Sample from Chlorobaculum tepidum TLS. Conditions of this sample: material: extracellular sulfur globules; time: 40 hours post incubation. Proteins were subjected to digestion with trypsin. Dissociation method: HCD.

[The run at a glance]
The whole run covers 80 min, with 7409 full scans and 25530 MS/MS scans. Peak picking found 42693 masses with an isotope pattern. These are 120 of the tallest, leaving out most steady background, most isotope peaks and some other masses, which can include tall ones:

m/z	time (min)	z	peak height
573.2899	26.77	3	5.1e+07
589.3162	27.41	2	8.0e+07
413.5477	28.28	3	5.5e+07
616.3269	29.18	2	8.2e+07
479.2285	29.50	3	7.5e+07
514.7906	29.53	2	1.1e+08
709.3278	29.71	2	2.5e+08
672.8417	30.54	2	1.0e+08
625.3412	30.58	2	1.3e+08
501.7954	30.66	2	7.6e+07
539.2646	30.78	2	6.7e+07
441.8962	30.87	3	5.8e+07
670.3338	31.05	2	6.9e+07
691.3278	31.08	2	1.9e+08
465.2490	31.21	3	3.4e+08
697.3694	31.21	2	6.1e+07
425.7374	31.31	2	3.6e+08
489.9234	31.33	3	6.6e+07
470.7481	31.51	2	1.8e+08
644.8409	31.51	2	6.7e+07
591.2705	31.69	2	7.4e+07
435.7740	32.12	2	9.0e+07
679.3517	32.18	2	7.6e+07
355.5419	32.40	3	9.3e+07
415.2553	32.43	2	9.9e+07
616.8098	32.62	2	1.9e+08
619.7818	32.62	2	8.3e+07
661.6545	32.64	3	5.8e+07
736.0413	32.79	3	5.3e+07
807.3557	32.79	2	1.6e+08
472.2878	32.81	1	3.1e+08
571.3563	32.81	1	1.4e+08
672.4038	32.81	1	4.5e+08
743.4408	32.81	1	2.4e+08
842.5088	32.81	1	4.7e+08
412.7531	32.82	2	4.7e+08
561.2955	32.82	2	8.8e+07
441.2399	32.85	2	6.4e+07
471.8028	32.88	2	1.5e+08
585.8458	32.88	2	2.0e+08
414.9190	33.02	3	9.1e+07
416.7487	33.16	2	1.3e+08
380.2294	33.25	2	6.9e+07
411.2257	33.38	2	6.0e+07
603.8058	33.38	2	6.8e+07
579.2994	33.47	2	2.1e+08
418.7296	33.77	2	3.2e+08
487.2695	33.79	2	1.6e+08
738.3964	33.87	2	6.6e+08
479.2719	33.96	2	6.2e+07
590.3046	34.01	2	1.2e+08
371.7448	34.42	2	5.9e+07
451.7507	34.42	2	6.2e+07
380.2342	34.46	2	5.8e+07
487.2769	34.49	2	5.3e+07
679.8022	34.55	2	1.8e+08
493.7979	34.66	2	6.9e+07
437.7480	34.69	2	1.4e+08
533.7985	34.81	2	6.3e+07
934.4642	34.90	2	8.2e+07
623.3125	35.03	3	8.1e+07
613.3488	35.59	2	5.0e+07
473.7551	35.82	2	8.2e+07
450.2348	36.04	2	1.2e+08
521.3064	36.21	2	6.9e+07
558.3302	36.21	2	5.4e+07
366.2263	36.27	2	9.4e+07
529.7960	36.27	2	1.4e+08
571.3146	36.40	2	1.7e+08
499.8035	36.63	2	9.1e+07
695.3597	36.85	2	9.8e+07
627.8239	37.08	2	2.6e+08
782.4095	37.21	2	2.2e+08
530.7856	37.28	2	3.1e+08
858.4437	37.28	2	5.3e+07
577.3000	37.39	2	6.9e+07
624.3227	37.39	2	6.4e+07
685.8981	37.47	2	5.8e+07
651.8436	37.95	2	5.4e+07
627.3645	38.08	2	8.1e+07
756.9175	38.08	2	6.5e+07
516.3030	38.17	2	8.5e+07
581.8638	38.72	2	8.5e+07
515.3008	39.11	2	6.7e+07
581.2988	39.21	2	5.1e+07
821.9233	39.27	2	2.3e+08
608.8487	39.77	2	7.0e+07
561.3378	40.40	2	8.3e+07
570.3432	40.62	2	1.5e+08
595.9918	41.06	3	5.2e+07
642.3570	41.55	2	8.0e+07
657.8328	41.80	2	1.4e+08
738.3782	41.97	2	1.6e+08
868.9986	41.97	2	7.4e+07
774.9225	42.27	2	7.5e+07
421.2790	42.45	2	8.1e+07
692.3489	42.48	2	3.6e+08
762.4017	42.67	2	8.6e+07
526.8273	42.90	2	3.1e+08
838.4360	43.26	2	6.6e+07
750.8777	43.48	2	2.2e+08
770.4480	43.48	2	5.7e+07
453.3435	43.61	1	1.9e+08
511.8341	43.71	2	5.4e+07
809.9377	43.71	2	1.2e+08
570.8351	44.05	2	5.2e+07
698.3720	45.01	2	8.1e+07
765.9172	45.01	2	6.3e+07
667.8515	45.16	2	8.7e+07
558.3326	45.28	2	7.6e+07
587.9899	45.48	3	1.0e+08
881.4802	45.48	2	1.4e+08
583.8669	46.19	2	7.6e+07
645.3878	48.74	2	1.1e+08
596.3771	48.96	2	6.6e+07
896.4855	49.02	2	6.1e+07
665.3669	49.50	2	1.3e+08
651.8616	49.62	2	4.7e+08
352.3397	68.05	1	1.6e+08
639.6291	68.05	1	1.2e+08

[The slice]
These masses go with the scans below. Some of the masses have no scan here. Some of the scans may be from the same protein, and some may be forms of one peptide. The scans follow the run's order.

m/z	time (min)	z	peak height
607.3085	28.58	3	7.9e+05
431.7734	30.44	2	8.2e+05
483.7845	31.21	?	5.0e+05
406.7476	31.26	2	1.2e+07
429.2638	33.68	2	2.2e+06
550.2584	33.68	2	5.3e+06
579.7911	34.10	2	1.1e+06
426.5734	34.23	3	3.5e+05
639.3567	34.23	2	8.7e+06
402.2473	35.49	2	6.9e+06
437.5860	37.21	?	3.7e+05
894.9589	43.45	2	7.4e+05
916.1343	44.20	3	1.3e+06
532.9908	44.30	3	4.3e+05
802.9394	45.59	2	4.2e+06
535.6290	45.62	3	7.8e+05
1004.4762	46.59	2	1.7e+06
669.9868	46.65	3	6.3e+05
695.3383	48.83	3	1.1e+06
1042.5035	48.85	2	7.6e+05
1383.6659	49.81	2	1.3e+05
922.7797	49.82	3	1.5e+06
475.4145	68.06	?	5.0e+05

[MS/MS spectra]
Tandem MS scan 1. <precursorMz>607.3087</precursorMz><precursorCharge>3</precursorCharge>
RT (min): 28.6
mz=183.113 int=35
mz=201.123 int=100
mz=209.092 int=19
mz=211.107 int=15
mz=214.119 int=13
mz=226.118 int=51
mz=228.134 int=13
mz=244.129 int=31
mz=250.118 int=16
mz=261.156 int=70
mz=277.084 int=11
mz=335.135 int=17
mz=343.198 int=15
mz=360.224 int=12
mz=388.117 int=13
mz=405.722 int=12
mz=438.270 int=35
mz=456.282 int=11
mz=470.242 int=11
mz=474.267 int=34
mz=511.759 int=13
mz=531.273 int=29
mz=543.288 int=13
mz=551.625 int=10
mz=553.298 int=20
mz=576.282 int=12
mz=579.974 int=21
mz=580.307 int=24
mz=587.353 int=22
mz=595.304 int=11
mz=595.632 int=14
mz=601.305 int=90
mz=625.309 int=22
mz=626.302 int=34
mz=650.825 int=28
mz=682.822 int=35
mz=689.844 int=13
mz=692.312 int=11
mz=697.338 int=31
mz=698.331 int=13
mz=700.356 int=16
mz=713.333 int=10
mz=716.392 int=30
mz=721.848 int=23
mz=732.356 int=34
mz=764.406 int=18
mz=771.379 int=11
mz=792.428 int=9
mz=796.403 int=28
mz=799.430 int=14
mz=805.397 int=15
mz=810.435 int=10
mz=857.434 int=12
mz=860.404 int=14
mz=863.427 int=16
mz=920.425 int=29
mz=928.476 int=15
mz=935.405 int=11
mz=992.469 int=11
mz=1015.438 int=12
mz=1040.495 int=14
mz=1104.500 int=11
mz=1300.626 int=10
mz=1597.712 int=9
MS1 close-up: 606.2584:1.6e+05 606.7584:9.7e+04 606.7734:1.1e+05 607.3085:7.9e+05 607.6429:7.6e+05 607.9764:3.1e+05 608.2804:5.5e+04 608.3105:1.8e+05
Fragment ions: 261.156 -> y2+ +NK, 360.224 -> y3+ +V, 474.267 -> y4+ +N, 587.353 -> y5+ +L, 716.392 -> y6+ +E, 863.427 -> y7+ +M(ox), 992.469 -> y8+ +E, 625.309 -> y10++ +KE, 682.822 -> y11++ +D, 732.356 -> y12++ +V, 796.403 -> y13++ +K, 531.273 -> y13+++, 456.282 -> b4+, 244.129 -> y2-NH3+, 343.198 -> y3-NH3+, 799.430 -> y7-CH4SO+, 928.476 -> y8-CH4SO+, 650.825 -> y11-CH4SO++, 700.356 -> y12-CH4SO++, 764.406 -> y13-CH4SO++, 211.107 -> b2-H2O+, 438.270 -> b4-H2O+, 553.298 -> b5-H2O+, 810.435 -> b7-H2O+, 405.722 -> b7-H2O++, 470.242 -> b8-H2O++, 721.848 -> b12-H2O++, 771.379 -> b13-H2O++, 201.123 -> a2+, 601.305 -> p-H2O+++, 214.119 -> int(NV), 228.134 -> int(LN), 277.084 -> int(EM(ox))
Top hit: EVKVDKEEM(ox)ELNVNK
Estimated confidence: 0.99
Other contenders: none in contention
From: arsenite-transporting ATPase (CT0348, Q8KFH8)

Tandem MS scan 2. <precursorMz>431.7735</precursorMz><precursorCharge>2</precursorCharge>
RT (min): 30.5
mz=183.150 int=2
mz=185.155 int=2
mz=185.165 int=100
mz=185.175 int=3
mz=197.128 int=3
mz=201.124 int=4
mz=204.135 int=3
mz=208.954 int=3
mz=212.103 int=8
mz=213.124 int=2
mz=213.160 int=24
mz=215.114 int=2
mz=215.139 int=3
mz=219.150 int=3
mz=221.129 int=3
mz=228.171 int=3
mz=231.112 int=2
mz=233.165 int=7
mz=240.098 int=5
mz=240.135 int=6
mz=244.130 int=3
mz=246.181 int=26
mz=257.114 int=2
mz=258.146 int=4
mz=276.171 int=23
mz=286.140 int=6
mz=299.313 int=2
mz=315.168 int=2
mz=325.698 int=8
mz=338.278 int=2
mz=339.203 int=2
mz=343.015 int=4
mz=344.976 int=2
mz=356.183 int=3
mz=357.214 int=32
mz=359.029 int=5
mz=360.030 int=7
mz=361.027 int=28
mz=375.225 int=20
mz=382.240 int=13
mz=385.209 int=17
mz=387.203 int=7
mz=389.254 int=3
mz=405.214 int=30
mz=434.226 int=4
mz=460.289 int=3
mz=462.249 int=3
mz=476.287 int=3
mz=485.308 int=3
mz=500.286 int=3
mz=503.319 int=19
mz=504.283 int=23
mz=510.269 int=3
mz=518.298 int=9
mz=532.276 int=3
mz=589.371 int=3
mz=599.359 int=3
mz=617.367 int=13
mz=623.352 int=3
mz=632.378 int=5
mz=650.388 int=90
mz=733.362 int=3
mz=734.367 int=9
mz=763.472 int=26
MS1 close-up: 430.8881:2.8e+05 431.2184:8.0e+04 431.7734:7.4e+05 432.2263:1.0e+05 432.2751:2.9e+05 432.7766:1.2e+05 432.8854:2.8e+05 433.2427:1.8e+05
Fragment ions: 246.181 -> y2+ +VK, 375.225 -> y3+ +E, 503.319 -> y4+ +K, 650.388 -> y5+ +F, 325.698 -> y5++, 763.472 -> y6+ +I, 382.240 -> y6++, 213.160 -> b2+ +VI, 617.367 -> b5+ +FKE, 228.171 -> y2-H2O+, 357.214 -> y3-H2O+, 485.308 -> y4-H2O+, 632.378 -> y5-H2O+, 599.359 -> b5-H2O+, 185.165 -> a2+, 589.371 -> a5+, 240.135 -> int(KE-H2O), 258.146 -> int(KE), 276.171 -> int(FK), 387.203 -> int(FKE-H2O), 389.254 -> int(IFK), 405.214 -> int(FKE), 504.283 -> int(FKEV), 518.298 -> int(IFKE)
Top hit: VIFKEVK
Estimated confidence: 0.99
Other contenders: none in contention
From: arsenite-transporting ATPase (CT0348, Q8KFH8)

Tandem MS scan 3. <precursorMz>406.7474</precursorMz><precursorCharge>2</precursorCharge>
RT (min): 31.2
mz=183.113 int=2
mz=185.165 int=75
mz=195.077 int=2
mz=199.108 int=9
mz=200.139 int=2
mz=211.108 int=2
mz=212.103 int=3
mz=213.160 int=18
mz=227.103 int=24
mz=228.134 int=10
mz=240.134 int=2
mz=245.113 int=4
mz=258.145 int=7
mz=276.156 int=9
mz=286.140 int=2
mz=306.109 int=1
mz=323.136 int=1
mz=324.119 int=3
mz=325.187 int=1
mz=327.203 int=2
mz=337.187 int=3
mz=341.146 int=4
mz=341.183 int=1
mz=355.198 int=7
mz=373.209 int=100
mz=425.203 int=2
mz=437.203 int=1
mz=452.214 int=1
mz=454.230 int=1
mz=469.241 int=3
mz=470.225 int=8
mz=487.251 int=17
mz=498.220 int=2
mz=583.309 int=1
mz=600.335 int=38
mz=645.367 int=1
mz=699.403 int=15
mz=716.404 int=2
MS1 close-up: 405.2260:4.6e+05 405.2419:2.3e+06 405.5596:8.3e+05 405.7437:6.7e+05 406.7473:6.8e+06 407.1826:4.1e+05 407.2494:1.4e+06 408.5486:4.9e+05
Fragment ions: 276.156 -> y2+ +EK, 373.209 -> y3+ +P, 487.251 -> y4+ +N, 600.335 -> y5+ +L, 699.403 -> y6+ +V, 213.160 -> b2+ +LV, 258.145 -> y2-H2O+, 355.198 -> y3-H2O+, 469.241 -> y4-H2O+, 470.225 -> y4-NH3+, 583.309 -> y5-NH3+, 185.165 -> a2+, 199.108 -> int(PE-CO), 200.139 -> int(LN-CO), 212.103 -> int(NP), 227.103 -> int(PE), 228.134 -> int(LN), 323.136 -> int(NPE-H2O), 325.187 -> int(LNP), 327.203 -> int(VLN), 341.146 -> int(NPE), 454.230 -> int(LNPE)
Top hit: LVLNPEK
Estimated confidence: 0.99
Other contenders: none in contention
From: arsenite-transporting ATPase (CT0348, Q8KFH8)

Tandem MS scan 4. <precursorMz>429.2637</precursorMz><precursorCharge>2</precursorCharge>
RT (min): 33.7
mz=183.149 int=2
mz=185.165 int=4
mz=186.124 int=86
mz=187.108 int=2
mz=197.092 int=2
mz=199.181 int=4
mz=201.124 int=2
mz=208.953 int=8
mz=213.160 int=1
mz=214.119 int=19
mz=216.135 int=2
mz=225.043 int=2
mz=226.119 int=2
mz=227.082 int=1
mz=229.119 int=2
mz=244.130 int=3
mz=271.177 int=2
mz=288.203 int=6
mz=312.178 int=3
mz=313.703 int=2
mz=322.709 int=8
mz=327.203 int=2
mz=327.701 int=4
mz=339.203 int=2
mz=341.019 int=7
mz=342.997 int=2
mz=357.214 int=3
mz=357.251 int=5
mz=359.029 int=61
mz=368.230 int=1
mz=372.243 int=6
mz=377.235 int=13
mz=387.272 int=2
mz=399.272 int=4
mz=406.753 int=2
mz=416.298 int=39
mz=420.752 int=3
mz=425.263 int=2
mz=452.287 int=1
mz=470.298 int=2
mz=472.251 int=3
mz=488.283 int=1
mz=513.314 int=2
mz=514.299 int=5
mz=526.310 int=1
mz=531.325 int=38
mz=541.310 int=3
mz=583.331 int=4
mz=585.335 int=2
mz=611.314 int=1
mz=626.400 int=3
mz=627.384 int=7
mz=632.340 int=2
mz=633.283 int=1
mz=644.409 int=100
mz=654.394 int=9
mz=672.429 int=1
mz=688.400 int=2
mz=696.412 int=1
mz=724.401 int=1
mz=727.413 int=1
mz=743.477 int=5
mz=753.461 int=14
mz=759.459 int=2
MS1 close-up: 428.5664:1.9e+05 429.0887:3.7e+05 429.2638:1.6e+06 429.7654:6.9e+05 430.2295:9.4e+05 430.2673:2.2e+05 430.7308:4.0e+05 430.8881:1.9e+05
Fragment ions: 288.203 -> y2+ +LR, 416.298 -> y3+ +K, 531.325 -> y4+ +D, 644.409 -> y5+ +L, 322.709 -> y5++, 743.477 -> y6+ +V, 372.243 -> y6++, 214.119 -> b2+ +NV, 327.203 -> b3+ +L, 271.177 -> y2-NH3+, 399.272 -> y3-NH3+, 513.314 -> y4-H2O+, 514.299 -> y4-NH3+, 626.400 -> y5-H2O+, 627.384 -> y5-NH3+, 313.703 -> y5-H2O++, 197.092 -> b2-NH3+, 186.124 -> a2+, 420.752 -> p-NH3++, 185.165 -> int(VL-CO), 201.124 -> int(LD-CO), 213.160 -> int(VL), 216.135 -> int(DK-CO), 229.119 -> int(LD), 244.130 -> int(DK), 357.214 -> int(LDK), 470.298 -> int(LDKL)
Top hit: NVLDKLR
Estimated confidence: 0.99
Other contenders: none in contention
From: arsenite-transporting ATPase (CT0348, Q8KFH8)

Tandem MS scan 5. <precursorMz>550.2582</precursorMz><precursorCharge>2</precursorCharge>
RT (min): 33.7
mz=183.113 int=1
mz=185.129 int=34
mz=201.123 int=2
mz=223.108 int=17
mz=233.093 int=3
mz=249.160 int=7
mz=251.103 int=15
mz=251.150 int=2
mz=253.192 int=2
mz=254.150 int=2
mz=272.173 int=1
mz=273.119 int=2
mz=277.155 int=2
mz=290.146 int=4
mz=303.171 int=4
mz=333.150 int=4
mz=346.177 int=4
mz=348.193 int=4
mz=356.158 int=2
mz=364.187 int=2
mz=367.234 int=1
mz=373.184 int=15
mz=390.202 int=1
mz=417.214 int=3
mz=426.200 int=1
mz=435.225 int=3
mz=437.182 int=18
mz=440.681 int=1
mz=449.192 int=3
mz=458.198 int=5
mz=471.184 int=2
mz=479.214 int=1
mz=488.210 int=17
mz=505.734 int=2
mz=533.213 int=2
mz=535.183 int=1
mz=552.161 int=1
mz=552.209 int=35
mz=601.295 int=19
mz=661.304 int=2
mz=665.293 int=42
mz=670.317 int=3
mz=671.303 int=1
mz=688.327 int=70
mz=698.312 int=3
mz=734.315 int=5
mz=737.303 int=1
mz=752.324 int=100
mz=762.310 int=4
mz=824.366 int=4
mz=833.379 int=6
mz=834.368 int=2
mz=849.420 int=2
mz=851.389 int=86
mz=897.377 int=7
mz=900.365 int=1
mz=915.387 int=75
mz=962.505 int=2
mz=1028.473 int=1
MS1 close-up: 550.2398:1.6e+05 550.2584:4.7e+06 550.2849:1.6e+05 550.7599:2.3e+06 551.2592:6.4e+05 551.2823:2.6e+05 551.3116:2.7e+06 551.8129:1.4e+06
Fragment ions: 290.146 -> y2+ +DR, 437.182 -> y3+ +M(ox), 552.209 -> y4+ +D, 665.293 -> y5+ +L, 333.150 -> y5++, 752.324 -> y6+ +S, 915.387 -> y7+ +Y, 458.198 -> y7++, 1028.473 -> y8+ +L, 185.129 -> b2+ +AL, 348.193 -> b3+ +Y, 435.225 -> b4+ +S, 273.119 -> y2-NH3+, 373.184 -> y3-CH4SO+, 488.210 -> y4-CH4SO+, 535.183 -> y4-NH3+, 601.295 -> y5-CH4SO+, 688.327 -> y6-CH4SO+, 734.315 -> y6-H2O+, 851.389 -> y7-CH4SO+, 897.377 -> y7-H2O+, 426.200 -> y7-CH4SO++, 449.192 -> y7-H2O++, 505.734 -> y8-H2O++, 417.214 -> b4-H2O+, 183.113 -> int(SL-H2O), 201.123 -> int(SL), 223.108 -> int(YS-CO), 233.093 -> int(YS-H2O), 249.160 -> int(LY-CO), 251.103 -> int(YS), 277.155 -> int(LY), 346.177 -> int(LYS-H2O), 364.187 -> int(LYS), 479.214 -> int(YSLD)
Top hit: ALYSLDM(ox)DR
Estimated confidence: 0.99
Other contenders: none in contention
From: arsenite-transporting ATPase (CT0348, Q8KFH8)

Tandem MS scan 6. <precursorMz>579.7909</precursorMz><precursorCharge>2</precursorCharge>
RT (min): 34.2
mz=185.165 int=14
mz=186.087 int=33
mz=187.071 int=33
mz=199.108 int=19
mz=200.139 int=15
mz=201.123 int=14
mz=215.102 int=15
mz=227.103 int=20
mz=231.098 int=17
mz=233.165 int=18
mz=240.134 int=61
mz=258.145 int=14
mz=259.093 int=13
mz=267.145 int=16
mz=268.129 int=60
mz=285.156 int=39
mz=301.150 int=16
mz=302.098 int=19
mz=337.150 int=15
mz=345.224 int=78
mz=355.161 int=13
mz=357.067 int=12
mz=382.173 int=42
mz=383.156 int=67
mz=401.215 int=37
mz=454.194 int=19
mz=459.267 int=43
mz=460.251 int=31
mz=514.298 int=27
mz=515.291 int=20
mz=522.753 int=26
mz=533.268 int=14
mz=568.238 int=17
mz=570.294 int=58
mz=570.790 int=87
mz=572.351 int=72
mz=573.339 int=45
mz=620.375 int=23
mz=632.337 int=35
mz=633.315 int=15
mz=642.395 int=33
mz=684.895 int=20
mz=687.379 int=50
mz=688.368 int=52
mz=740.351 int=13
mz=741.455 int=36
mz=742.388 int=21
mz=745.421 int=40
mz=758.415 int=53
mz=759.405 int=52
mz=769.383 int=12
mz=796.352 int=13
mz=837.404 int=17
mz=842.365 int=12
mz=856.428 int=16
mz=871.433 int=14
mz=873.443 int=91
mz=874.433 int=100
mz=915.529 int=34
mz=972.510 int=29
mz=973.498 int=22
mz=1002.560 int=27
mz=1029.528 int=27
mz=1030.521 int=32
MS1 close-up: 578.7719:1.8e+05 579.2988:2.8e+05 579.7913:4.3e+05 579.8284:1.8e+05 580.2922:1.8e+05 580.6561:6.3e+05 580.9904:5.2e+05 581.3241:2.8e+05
Fragment ions: none
Top hit: no peptide assigned

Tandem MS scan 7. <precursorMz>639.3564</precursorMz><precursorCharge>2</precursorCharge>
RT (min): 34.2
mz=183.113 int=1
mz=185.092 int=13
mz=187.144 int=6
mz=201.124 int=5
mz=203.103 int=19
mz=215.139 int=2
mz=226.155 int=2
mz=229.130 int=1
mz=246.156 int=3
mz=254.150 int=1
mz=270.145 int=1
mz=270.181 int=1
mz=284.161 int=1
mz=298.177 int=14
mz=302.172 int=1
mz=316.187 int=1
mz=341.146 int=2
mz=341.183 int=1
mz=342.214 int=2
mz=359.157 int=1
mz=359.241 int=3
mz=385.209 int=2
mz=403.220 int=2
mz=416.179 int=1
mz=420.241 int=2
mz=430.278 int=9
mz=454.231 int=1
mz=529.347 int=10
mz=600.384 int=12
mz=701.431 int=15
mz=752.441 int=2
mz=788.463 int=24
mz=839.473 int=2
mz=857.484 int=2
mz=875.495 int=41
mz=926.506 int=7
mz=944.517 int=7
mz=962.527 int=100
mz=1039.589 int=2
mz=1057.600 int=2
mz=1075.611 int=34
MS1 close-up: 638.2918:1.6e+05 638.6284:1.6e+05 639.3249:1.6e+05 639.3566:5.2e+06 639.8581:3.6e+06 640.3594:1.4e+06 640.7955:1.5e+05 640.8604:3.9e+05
Fragment ions: 246.156 -> y2+ +AR, 359.241 -> y3+ +L, 430.278 -> y4+ +A, 529.347 -> y5+ +V, 600.384 -> y6+ +A, 701.431 -> y7+ +T, 788.463 -> y8+ +S, 875.495 -> y9+ +S, 962.527 -> y10+ +S, 1075.611 -> y11+ +I, 203.103 -> b2+ +TT, 316.187 -> b3+ +I, 403.220 -> b4+ +S, 229.130 -> y2-NH3+, 342.214 -> y3-NH3+, 857.484 -> y9-H2O+, 944.517 -> y10-H2O+, 1057.600 -> y11-H2O+, 185.092 -> b2-H2O+, 298.177 -> b3-H2O+, 385.209 -> b4-H2O+, 183.113 -> int(IS-H2O), 187.144 -> int(TI-CO), 201.124 -> int(IS), 215.139 -> int(TI), 284.161 -> int(TIS-H2O), 302.172 -> int(TIS)
Top hit: TTISSSTAVALAR
Estimated confidence: 0.99
Other contenders: none in contention
From: arsenite-transporting ATPase (CT0348, Q8KFH8)

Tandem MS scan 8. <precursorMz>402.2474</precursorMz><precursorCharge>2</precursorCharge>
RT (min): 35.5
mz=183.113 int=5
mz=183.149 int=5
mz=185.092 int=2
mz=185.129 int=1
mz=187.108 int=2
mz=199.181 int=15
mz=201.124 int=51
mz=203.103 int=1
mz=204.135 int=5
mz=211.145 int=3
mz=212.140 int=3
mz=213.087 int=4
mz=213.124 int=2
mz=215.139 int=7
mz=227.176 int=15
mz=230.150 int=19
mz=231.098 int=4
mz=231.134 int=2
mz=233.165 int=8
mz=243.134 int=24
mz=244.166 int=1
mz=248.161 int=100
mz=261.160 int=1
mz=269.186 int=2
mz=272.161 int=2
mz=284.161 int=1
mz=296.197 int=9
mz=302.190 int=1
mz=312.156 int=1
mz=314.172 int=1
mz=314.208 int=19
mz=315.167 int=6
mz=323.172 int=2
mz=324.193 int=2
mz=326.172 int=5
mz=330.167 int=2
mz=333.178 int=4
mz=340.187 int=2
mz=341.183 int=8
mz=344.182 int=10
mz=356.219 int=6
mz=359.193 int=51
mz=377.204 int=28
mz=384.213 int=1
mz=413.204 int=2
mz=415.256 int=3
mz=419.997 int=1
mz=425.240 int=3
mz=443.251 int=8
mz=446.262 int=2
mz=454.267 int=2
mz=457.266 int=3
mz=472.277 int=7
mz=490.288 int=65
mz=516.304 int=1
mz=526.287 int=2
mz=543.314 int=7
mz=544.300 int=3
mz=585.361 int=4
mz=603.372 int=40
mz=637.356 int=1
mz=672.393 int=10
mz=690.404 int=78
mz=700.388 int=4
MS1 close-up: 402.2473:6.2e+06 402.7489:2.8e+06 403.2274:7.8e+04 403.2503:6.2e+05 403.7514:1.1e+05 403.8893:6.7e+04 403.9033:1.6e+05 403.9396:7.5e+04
Fragment ions: 248.161 -> y2+ +TK, 377.204 -> y3+ +E, 490.288 -> y4+ +L, 603.372 -> y5+ +I, 302.190 -> y5++, 690.404 -> y6+ +S, 201.124 -> b2+ +LS, 314.208 -> b3+ +I, 230.150 -> y2-H2O+, 231.134 -> y2-NH3+, 359.193 -> y3-H2O+, 472.277 -> y4-H2O+, 585.361 -> y5-H2O+, 672.393 -> y6-H2O+, 183.113 -> b2-H2O+, 296.197 -> b3-H2O+, 199.181 -> int(IL-CO), 203.103 -> int(ET-CO), 213.087 -> int(ET-H2O), 215.139 -> int(LE-CO), 227.176 -> int(IL), 231.098 -> int(ET), 243.134 -> int(LE), 326.172 -> int(LET-H2O), 344.182 -> int(LET), 356.219 -> int(ILE), 443.251 -> int(SILE), 457.266 -> int(ILET)
Top hit: LSILETK
Estimated confidence: 0.99
Other contenders: none in contention
From: arsenite-transporting ATPase (CT0348, Q8KFH8)

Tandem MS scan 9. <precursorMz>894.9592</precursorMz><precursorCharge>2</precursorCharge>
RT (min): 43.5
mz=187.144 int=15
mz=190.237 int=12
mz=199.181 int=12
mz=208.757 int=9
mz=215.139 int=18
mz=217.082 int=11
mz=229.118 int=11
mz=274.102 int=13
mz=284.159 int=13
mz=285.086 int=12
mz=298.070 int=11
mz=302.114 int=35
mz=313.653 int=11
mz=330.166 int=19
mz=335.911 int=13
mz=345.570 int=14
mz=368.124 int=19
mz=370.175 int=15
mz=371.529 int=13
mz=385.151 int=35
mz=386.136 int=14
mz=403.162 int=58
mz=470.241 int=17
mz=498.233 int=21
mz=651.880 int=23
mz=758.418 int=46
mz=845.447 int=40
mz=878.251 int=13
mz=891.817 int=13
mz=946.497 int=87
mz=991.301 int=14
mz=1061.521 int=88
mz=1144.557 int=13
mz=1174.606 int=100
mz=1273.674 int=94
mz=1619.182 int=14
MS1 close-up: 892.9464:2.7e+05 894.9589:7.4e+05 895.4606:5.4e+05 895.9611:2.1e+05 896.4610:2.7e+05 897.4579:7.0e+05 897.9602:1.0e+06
Fragment ions: 758.418 -> y7+, 845.447 -> y8+ +S, 946.497 -> y9+ +T, 1061.521 -> y10+ +D, 1174.606 -> y11+ +L, 1273.674 -> y12+ +V, 302.114 -> b2+ +WD, 403.162 -> b3+ +T, 385.151 -> b3-H2O+, 498.233 -> b4-H2O+, 187.144 -> int(TI-CO), 215.139 -> int(TI), 217.082 -> int(DT), 229.118 -> int(LD), 330.166 -> int(DTI), 370.175 -> int(PTGN)
Top hit: WDTIVLDTSPTGNTLR
Estimated confidence: 0.99
Other contenders: none in contention
From: arsenite-transporting ATPase (CT0348, Q8KFH8)

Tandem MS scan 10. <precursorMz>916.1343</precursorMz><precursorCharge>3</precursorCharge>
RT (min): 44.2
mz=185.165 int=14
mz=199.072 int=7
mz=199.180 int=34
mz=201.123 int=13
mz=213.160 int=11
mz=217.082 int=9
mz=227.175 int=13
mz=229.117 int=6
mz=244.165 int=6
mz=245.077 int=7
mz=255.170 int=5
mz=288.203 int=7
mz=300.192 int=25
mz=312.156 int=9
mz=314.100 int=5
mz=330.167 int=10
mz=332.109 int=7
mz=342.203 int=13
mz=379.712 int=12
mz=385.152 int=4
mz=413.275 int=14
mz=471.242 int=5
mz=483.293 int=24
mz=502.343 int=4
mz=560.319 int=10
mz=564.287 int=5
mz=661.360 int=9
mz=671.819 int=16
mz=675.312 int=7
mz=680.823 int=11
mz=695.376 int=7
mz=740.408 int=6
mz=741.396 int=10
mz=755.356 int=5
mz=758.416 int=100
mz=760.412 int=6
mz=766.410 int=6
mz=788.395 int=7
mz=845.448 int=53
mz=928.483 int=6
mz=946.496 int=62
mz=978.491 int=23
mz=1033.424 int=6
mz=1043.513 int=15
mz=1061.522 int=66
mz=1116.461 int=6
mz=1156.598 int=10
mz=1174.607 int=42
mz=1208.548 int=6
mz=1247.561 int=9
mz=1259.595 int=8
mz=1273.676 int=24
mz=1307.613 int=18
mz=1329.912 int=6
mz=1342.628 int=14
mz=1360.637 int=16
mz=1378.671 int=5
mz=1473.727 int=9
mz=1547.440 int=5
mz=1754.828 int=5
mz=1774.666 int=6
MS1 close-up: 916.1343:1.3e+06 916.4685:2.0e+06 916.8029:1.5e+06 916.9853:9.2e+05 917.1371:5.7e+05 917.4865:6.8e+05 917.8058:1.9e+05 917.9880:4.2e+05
Against scan 9, the neutral mass is about 957.48 Da heavier. Shared peaks include scan 9's y7+, y8+, y9+, y10+, y11+ and y12+. Moved by the same mass: scan 9's b2+ to 1259.595 (b11+ here), b3+ to 1360.637 (b12+ here).
Fragment ions: 288.203 -> y2+ +LR, 560.319 -> y5+ +GNT, 661.360 -> y6+ +T, 758.416 -> y7+ +P, 379.712 -> y7++, 845.448 -> y8+ +S, 946.496 -> y9+ +T, 1061.522 -> y10+ +D, 1174.607 -> y11+ +L, 1273.676 -> y12+ +V, 227.175 -> b2+ +LL, 342.203 -> b3+ +D, 471.242 -> b4+ +E, 1259.595 -> b11+, 1360.637 -> b12+ +T, 680.823 -> b12++, 1473.727 -> b13+ +I, 1043.513 -> b19++, 740.408 -> y7-H2O+, 741.396 -> y7-NH3+, 928.483 -> y9-H2O+, 1156.598 -> y11-H2O+, 755.356 -> b7-H2O+, 1342.628 -> b12-H2O+, 671.819 -> b12-H2O++, 199.180 -> a2+, 185.165 -> int(IV-CO), 199.072 -> int(ES-H2O), 213.160 -> int(IV), 217.082 -> int(ES), 229.117 -> int(LD), 245.077 -> int(DE), 312.156 -> int(DTI-H2O), 314.100 -> int(DES-H2O), 330.167 -> int(DTI), 332.109 -> int(DES)
Top hit: LLDESQSGKWDTIVLDTSPTGNTLR
Estimated confidence: 0.99
Other contenders: none in contention
From: arsenite-transporting ATPase (CT0348, Q8KFH8)
Another precursor seems to contribute: SLVLIVDDPDAPDPAAPK/2 at m/z 916.99, with 201.123 -> b2+, 244.165 -> y2+, 300.192 -> b3+, 413.275 -> b4+, 483.293 -> y5+, 695.376 -> y7+, 766.410 -> y8+, 978.491 -> y10+, 1208.548 -> y12+, 1307.613 -> y13+

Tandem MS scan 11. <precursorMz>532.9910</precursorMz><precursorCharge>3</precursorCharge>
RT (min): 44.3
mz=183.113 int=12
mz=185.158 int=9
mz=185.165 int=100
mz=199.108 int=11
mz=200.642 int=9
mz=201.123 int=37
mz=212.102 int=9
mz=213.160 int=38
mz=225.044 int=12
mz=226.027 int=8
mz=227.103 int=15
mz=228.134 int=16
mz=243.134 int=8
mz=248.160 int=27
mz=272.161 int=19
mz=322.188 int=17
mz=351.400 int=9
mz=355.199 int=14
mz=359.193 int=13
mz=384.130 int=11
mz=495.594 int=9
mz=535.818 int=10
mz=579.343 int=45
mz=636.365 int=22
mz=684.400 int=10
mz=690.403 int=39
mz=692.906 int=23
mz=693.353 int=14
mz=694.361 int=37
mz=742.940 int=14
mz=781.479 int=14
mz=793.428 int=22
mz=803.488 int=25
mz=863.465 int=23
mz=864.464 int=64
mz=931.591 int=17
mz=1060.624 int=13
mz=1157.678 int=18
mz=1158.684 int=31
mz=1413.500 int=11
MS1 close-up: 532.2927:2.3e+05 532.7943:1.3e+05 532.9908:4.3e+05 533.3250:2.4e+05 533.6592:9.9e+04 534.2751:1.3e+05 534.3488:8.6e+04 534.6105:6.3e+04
Against scan 3, this peptide measures about 784.47 Da heavier. The peaks in common include scan 3's b2+. Moved by the same mass: that scan's y2+ to 1060.624 (y9+ here), y3+ to 1157.678 (y10+ here).
Fragment ions: 248.160 -> y2+ +TK, 690.403 -> y6+, 803.488 -> y7+ +L, 931.591 -> y8+ +K, 1060.624 -> y9+ +E, 1157.678 -> y10+ +P, 579.343 -> y10++, 636.365 -> y11++ +N, 692.906 -> y12++ +L, 213.160 -> b2+ +LV, 359.193 -> y3-H2O+, 684.400 -> y12-NH3++, 185.165 -> a2+, 183.113 -> int(LS-H2O), 199.108 -> int(PE-CO), 201.123 -> int(LS), 212.102 -> int(NP), 227.103 -> int(PE), 228.134 -> int(LN), 243.134 -> int(LE), 355.199 -> int(PEK)
Top hit: LVLNPEKLSILETK
Estimated confidence: 0.99
Other contenders: none in contention
From: arsenite-transporting ATPase (CT0348, Q8KFH8)

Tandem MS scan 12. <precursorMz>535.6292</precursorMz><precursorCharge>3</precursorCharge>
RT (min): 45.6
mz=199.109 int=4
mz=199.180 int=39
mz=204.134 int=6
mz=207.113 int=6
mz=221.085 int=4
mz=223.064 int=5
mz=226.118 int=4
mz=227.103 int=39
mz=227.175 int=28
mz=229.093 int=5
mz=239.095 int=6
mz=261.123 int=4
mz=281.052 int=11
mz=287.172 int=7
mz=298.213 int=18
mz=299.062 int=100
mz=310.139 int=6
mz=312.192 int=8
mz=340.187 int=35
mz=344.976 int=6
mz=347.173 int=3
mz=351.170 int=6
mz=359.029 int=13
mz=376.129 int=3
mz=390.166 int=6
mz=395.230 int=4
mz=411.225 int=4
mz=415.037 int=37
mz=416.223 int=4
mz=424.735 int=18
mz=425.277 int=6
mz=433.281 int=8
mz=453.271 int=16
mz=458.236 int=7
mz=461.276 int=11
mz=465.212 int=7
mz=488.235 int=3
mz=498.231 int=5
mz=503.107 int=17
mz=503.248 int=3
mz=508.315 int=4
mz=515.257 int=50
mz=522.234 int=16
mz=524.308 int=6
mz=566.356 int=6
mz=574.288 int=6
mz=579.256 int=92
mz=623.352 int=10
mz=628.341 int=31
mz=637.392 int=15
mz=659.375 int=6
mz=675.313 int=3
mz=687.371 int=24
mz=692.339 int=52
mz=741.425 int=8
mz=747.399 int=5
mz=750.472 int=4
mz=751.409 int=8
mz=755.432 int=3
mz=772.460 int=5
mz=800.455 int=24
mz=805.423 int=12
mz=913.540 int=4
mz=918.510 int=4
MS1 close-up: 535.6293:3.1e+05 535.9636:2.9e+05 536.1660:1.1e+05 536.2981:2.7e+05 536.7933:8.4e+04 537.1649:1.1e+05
Fragment ions: 204.134 -> y2+ +GK, 351.170 -> y3+ +M(ox), 465.212 -> y4+ +N, 522.234 -> y5+ +G, 579.256 -> y6+ +G, 692.339 -> y7+ +I, 805.423 -> y8+ +I, 918.510 -> y9+ +I, 227.175 -> b2+ +LL, 298.213 -> b3+ +A, 461.276 -> b4+ +Y, 687.371 -> b6+ +PE, 800.455 -> b7+ +I, 913.540 -> b8+ +I, 287.172 -> y3-CH4SO+, 458.236 -> y5-CH4SO+, 515.257 -> y6-CH4SO+, 628.341 -> y7-CH4SO+, 675.313 -> y7-NH3+, 741.425 -> y8-CH4SO+, 199.180 -> a2+, 433.281 -> a4+, 659.375 -> a6+, 772.460 -> a7+, 229.093 -> int(GGN), 340.187 -> int(PEI), 376.129 -> int(GGNM(ox)), 390.166 -> int(YPE), 453.271 -> int(PEII), 503.248 -> int(YPEI), 566.356 -> int(PEIII)
Top hit: LLAYPEIIIGGNM(ox)GK
Estimated confidence: 0.99
Other contenders: none in contention
From: arsenite-transporting ATPase (CT0348, Q8KFH8)

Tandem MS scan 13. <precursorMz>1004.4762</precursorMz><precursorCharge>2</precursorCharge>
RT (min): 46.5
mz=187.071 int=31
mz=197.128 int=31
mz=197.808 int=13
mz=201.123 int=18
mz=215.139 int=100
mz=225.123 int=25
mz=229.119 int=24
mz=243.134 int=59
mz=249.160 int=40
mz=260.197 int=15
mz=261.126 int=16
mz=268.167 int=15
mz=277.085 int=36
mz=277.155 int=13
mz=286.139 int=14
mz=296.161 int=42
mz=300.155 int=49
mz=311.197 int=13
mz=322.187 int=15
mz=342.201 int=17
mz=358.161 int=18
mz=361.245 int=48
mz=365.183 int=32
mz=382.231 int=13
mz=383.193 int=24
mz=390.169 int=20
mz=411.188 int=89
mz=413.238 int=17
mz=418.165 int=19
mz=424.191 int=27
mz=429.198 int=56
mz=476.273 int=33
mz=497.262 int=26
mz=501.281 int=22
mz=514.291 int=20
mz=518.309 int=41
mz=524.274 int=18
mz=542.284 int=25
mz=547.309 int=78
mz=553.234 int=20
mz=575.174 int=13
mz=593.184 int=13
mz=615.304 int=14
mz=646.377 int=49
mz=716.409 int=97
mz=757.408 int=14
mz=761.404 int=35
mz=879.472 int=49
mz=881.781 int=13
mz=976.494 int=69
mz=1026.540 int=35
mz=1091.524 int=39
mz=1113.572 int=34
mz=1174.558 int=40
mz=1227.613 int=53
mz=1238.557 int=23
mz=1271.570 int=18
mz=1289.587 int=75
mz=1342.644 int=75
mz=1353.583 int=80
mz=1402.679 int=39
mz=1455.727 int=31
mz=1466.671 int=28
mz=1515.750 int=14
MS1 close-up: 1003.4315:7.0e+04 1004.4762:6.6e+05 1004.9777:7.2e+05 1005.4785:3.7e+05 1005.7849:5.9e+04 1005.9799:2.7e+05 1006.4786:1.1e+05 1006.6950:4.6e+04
Fragment ions: 322.187 -> y2+ +FR, 518.309 -> y4+ +PV, 716.409 -> y6+ +PT, 879.472 -> y7+ +Y, 1026.540 -> y8+ +F, 1113.572 -> y9+ +S, 1227.613 -> y10+ +N, 1342.644 -> y11+ +D, 1455.727 -> y12+ +I, 277.155 -> b2+ +YL, 424.191 -> b3+ +M(ox), 553.234 -> b4+ +E, 501.281 -> y4-NH3+, 249.160 -> a2+, 296.161 -> int(PTP), 358.161 -> int(EID), 390.169 -> int(LM(ox)E)
Top hit: YLM(ox)EIDNSFYPTPVFR
Estimated confidence: 0.99
Other contenders: none in contention
From: arsenite-transporting ATPase (CT0348, Q8KFH8)

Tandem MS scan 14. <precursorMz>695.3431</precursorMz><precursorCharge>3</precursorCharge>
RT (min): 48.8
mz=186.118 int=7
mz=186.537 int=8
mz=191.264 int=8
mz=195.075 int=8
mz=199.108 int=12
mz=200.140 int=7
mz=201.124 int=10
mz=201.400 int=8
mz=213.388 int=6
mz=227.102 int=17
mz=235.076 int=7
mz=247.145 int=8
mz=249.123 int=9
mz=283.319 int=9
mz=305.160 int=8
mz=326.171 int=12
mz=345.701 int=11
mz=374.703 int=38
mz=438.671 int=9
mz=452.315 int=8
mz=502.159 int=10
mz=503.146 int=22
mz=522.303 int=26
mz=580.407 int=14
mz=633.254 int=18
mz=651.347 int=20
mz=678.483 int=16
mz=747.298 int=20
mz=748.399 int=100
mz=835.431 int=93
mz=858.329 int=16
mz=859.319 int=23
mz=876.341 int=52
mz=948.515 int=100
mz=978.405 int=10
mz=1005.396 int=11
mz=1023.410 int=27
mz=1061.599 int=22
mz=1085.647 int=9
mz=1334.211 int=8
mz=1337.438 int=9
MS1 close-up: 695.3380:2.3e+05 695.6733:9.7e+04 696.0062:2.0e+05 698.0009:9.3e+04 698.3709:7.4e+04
Fragment ions: 522.303 -> y4+, 651.347 -> y5+ +E, 748.399 -> y6+ +P, 374.703 -> y6++, 835.431 -> y7+ +S, 948.515 -> y8+ +L, 1061.599 -> y9+ +I, 633.254 -> b5+, 747.298 -> b6+ +N, 876.341 -> b7+ +E, 1023.410 -> b8+ +F, 305.160 -> y2-NH3+, 502.159 -> b4-H2O+, 503.146 -> b4-NH3+, 858.329 -> b7-H2O+, 859.319 -> b7-NH3+, 1005.396 -> b8-H2O+, 199.108 -> int(PE-CO), 201.124 -> int(LS), 227.102 -> int(PE), 249.123 -> int(TF), 326.171 -> int(PEV)
Top hit: QM(ox)EDINEFILSPEVTFR
Estimated confidence: 0.90
Other contenders: none in contention
From: arsenite-transporting ATPase (CT0348, Q8KFH8)

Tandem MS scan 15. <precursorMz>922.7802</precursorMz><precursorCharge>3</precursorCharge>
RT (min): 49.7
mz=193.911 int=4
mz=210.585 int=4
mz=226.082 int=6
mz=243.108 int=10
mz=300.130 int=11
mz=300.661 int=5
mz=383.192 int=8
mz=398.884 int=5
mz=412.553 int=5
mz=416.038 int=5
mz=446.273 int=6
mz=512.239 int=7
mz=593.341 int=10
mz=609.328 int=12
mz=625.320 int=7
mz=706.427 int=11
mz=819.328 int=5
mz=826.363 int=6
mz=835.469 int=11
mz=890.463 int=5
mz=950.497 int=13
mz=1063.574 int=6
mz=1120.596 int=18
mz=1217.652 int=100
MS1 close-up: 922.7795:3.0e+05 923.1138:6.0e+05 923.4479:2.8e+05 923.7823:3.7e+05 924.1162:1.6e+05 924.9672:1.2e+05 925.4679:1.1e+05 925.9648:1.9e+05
Fragment ions: 446.273 -> y4+, 593.341 -> y5+ +F, 706.427 -> y6+ +I, 835.469 -> y7+ +E, 950.497 -> y8+ +D, 1063.574 -> y9+ +L, 1120.596 -> y10+ +G, 1217.652 -> y11+ +P, 609.328 -> y11++, 243.108 -> b2+ +NQ, 300.130 -> b3+ +G, 819.328 -> b8+, 226.082 -> b2-NH3+, 826.363 -> b9-CH4SO+, 383.192 -> int(PGLD), 625.320 -> int(PGLDEI)
Top hit: NQGIDSGM(ox)ASELTTQPGLDEIFALSR
Estimated confidence: 0.90
Other contenders: none in contention
From: arsenite-transporting ATPase (CT0348, Q8KFH8)

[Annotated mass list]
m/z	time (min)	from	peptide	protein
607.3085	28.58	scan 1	EVKVDKEEM(ox)ELNVNK	arsenite-transporting ATPase (Q8KFH8)
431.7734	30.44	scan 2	VIFKEVK	arsenite-transporting ATPase (Q8KFH8)
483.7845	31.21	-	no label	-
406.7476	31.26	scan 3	LVLNPEK	arsenite-transporting ATPase (Q8KFH8)
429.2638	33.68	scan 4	NVLDKLR	arsenite-transporting ATPase (Q8KFH8)
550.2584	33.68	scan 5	ALYSLDM(ox)DR	arsenite-transporting ATPase (Q8KFH8)
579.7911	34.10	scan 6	no label	-
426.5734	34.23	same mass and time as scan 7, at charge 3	TTISSSTAVALAR	arsenite-transporting ATPase (Q8KFH8)
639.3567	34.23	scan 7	TTISSSTAVALAR	arsenite-transporting ATPase (Q8KFH8)
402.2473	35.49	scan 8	LSILETK	arsenite-transporting ATPase (Q8KFH8)
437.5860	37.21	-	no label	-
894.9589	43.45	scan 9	WDTIVLDTSPTGNTLR	arsenite-transporting ATPase (Q8KFH8)
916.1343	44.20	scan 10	LLDESQSGKWDTIVLDTSPTGNTLR	arsenite-transporting ATPase (Q8KFH8)
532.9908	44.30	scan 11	LVLNPEKLSILETK	arsenite-transporting ATPase (Q8KFH8)
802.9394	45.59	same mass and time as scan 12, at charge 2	LLAYPEIIIGGNM(ox)GK	arsenite-transporting ATPase (Q8KFH8)
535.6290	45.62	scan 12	LLAYPEIIIGGNM(ox)GK	arsenite-transporting ATPase (Q8KFH8)
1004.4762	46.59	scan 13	YLM(ox)EIDNSFYPTPVFR	arsenite-transporting ATPase (Q8KFH8)
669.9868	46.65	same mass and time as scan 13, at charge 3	YLM(ox)EIDNSFYPTPVFR	arsenite-transporting ATPase (Q8KFH8)
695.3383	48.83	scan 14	QM(ox)EDINEFILSPEVTFR	arsenite-transporting ATPase (Q8KFH8)
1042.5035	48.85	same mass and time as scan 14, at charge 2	QM(ox)EDINEFILSPEVTFR	arsenite-transporting ATPase (Q8KFH8)
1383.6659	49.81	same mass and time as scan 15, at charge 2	NQGIDSGM(ox)ASELTTQPGLDEIFALSR	arsenite-transporting ATPase (Q8KFH8)
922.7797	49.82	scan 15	NQGIDSGM(ox)ASELTTQPGLDEIFALSR	arsenite-transporting ATPase (Q8KFH8)
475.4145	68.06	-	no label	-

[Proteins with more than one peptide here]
- Scans 1, 2, 3, 4, 5, 7, 8, 9, 10, 11, 12, 13, 14 and 15: 14 peptides of arsenite-transporting ATPase (CT0348, Q8KFH8). These scans cover residues 30-42, 106-171, 207-237, 279-294, 386-394 and 404-429 of its 436 residues.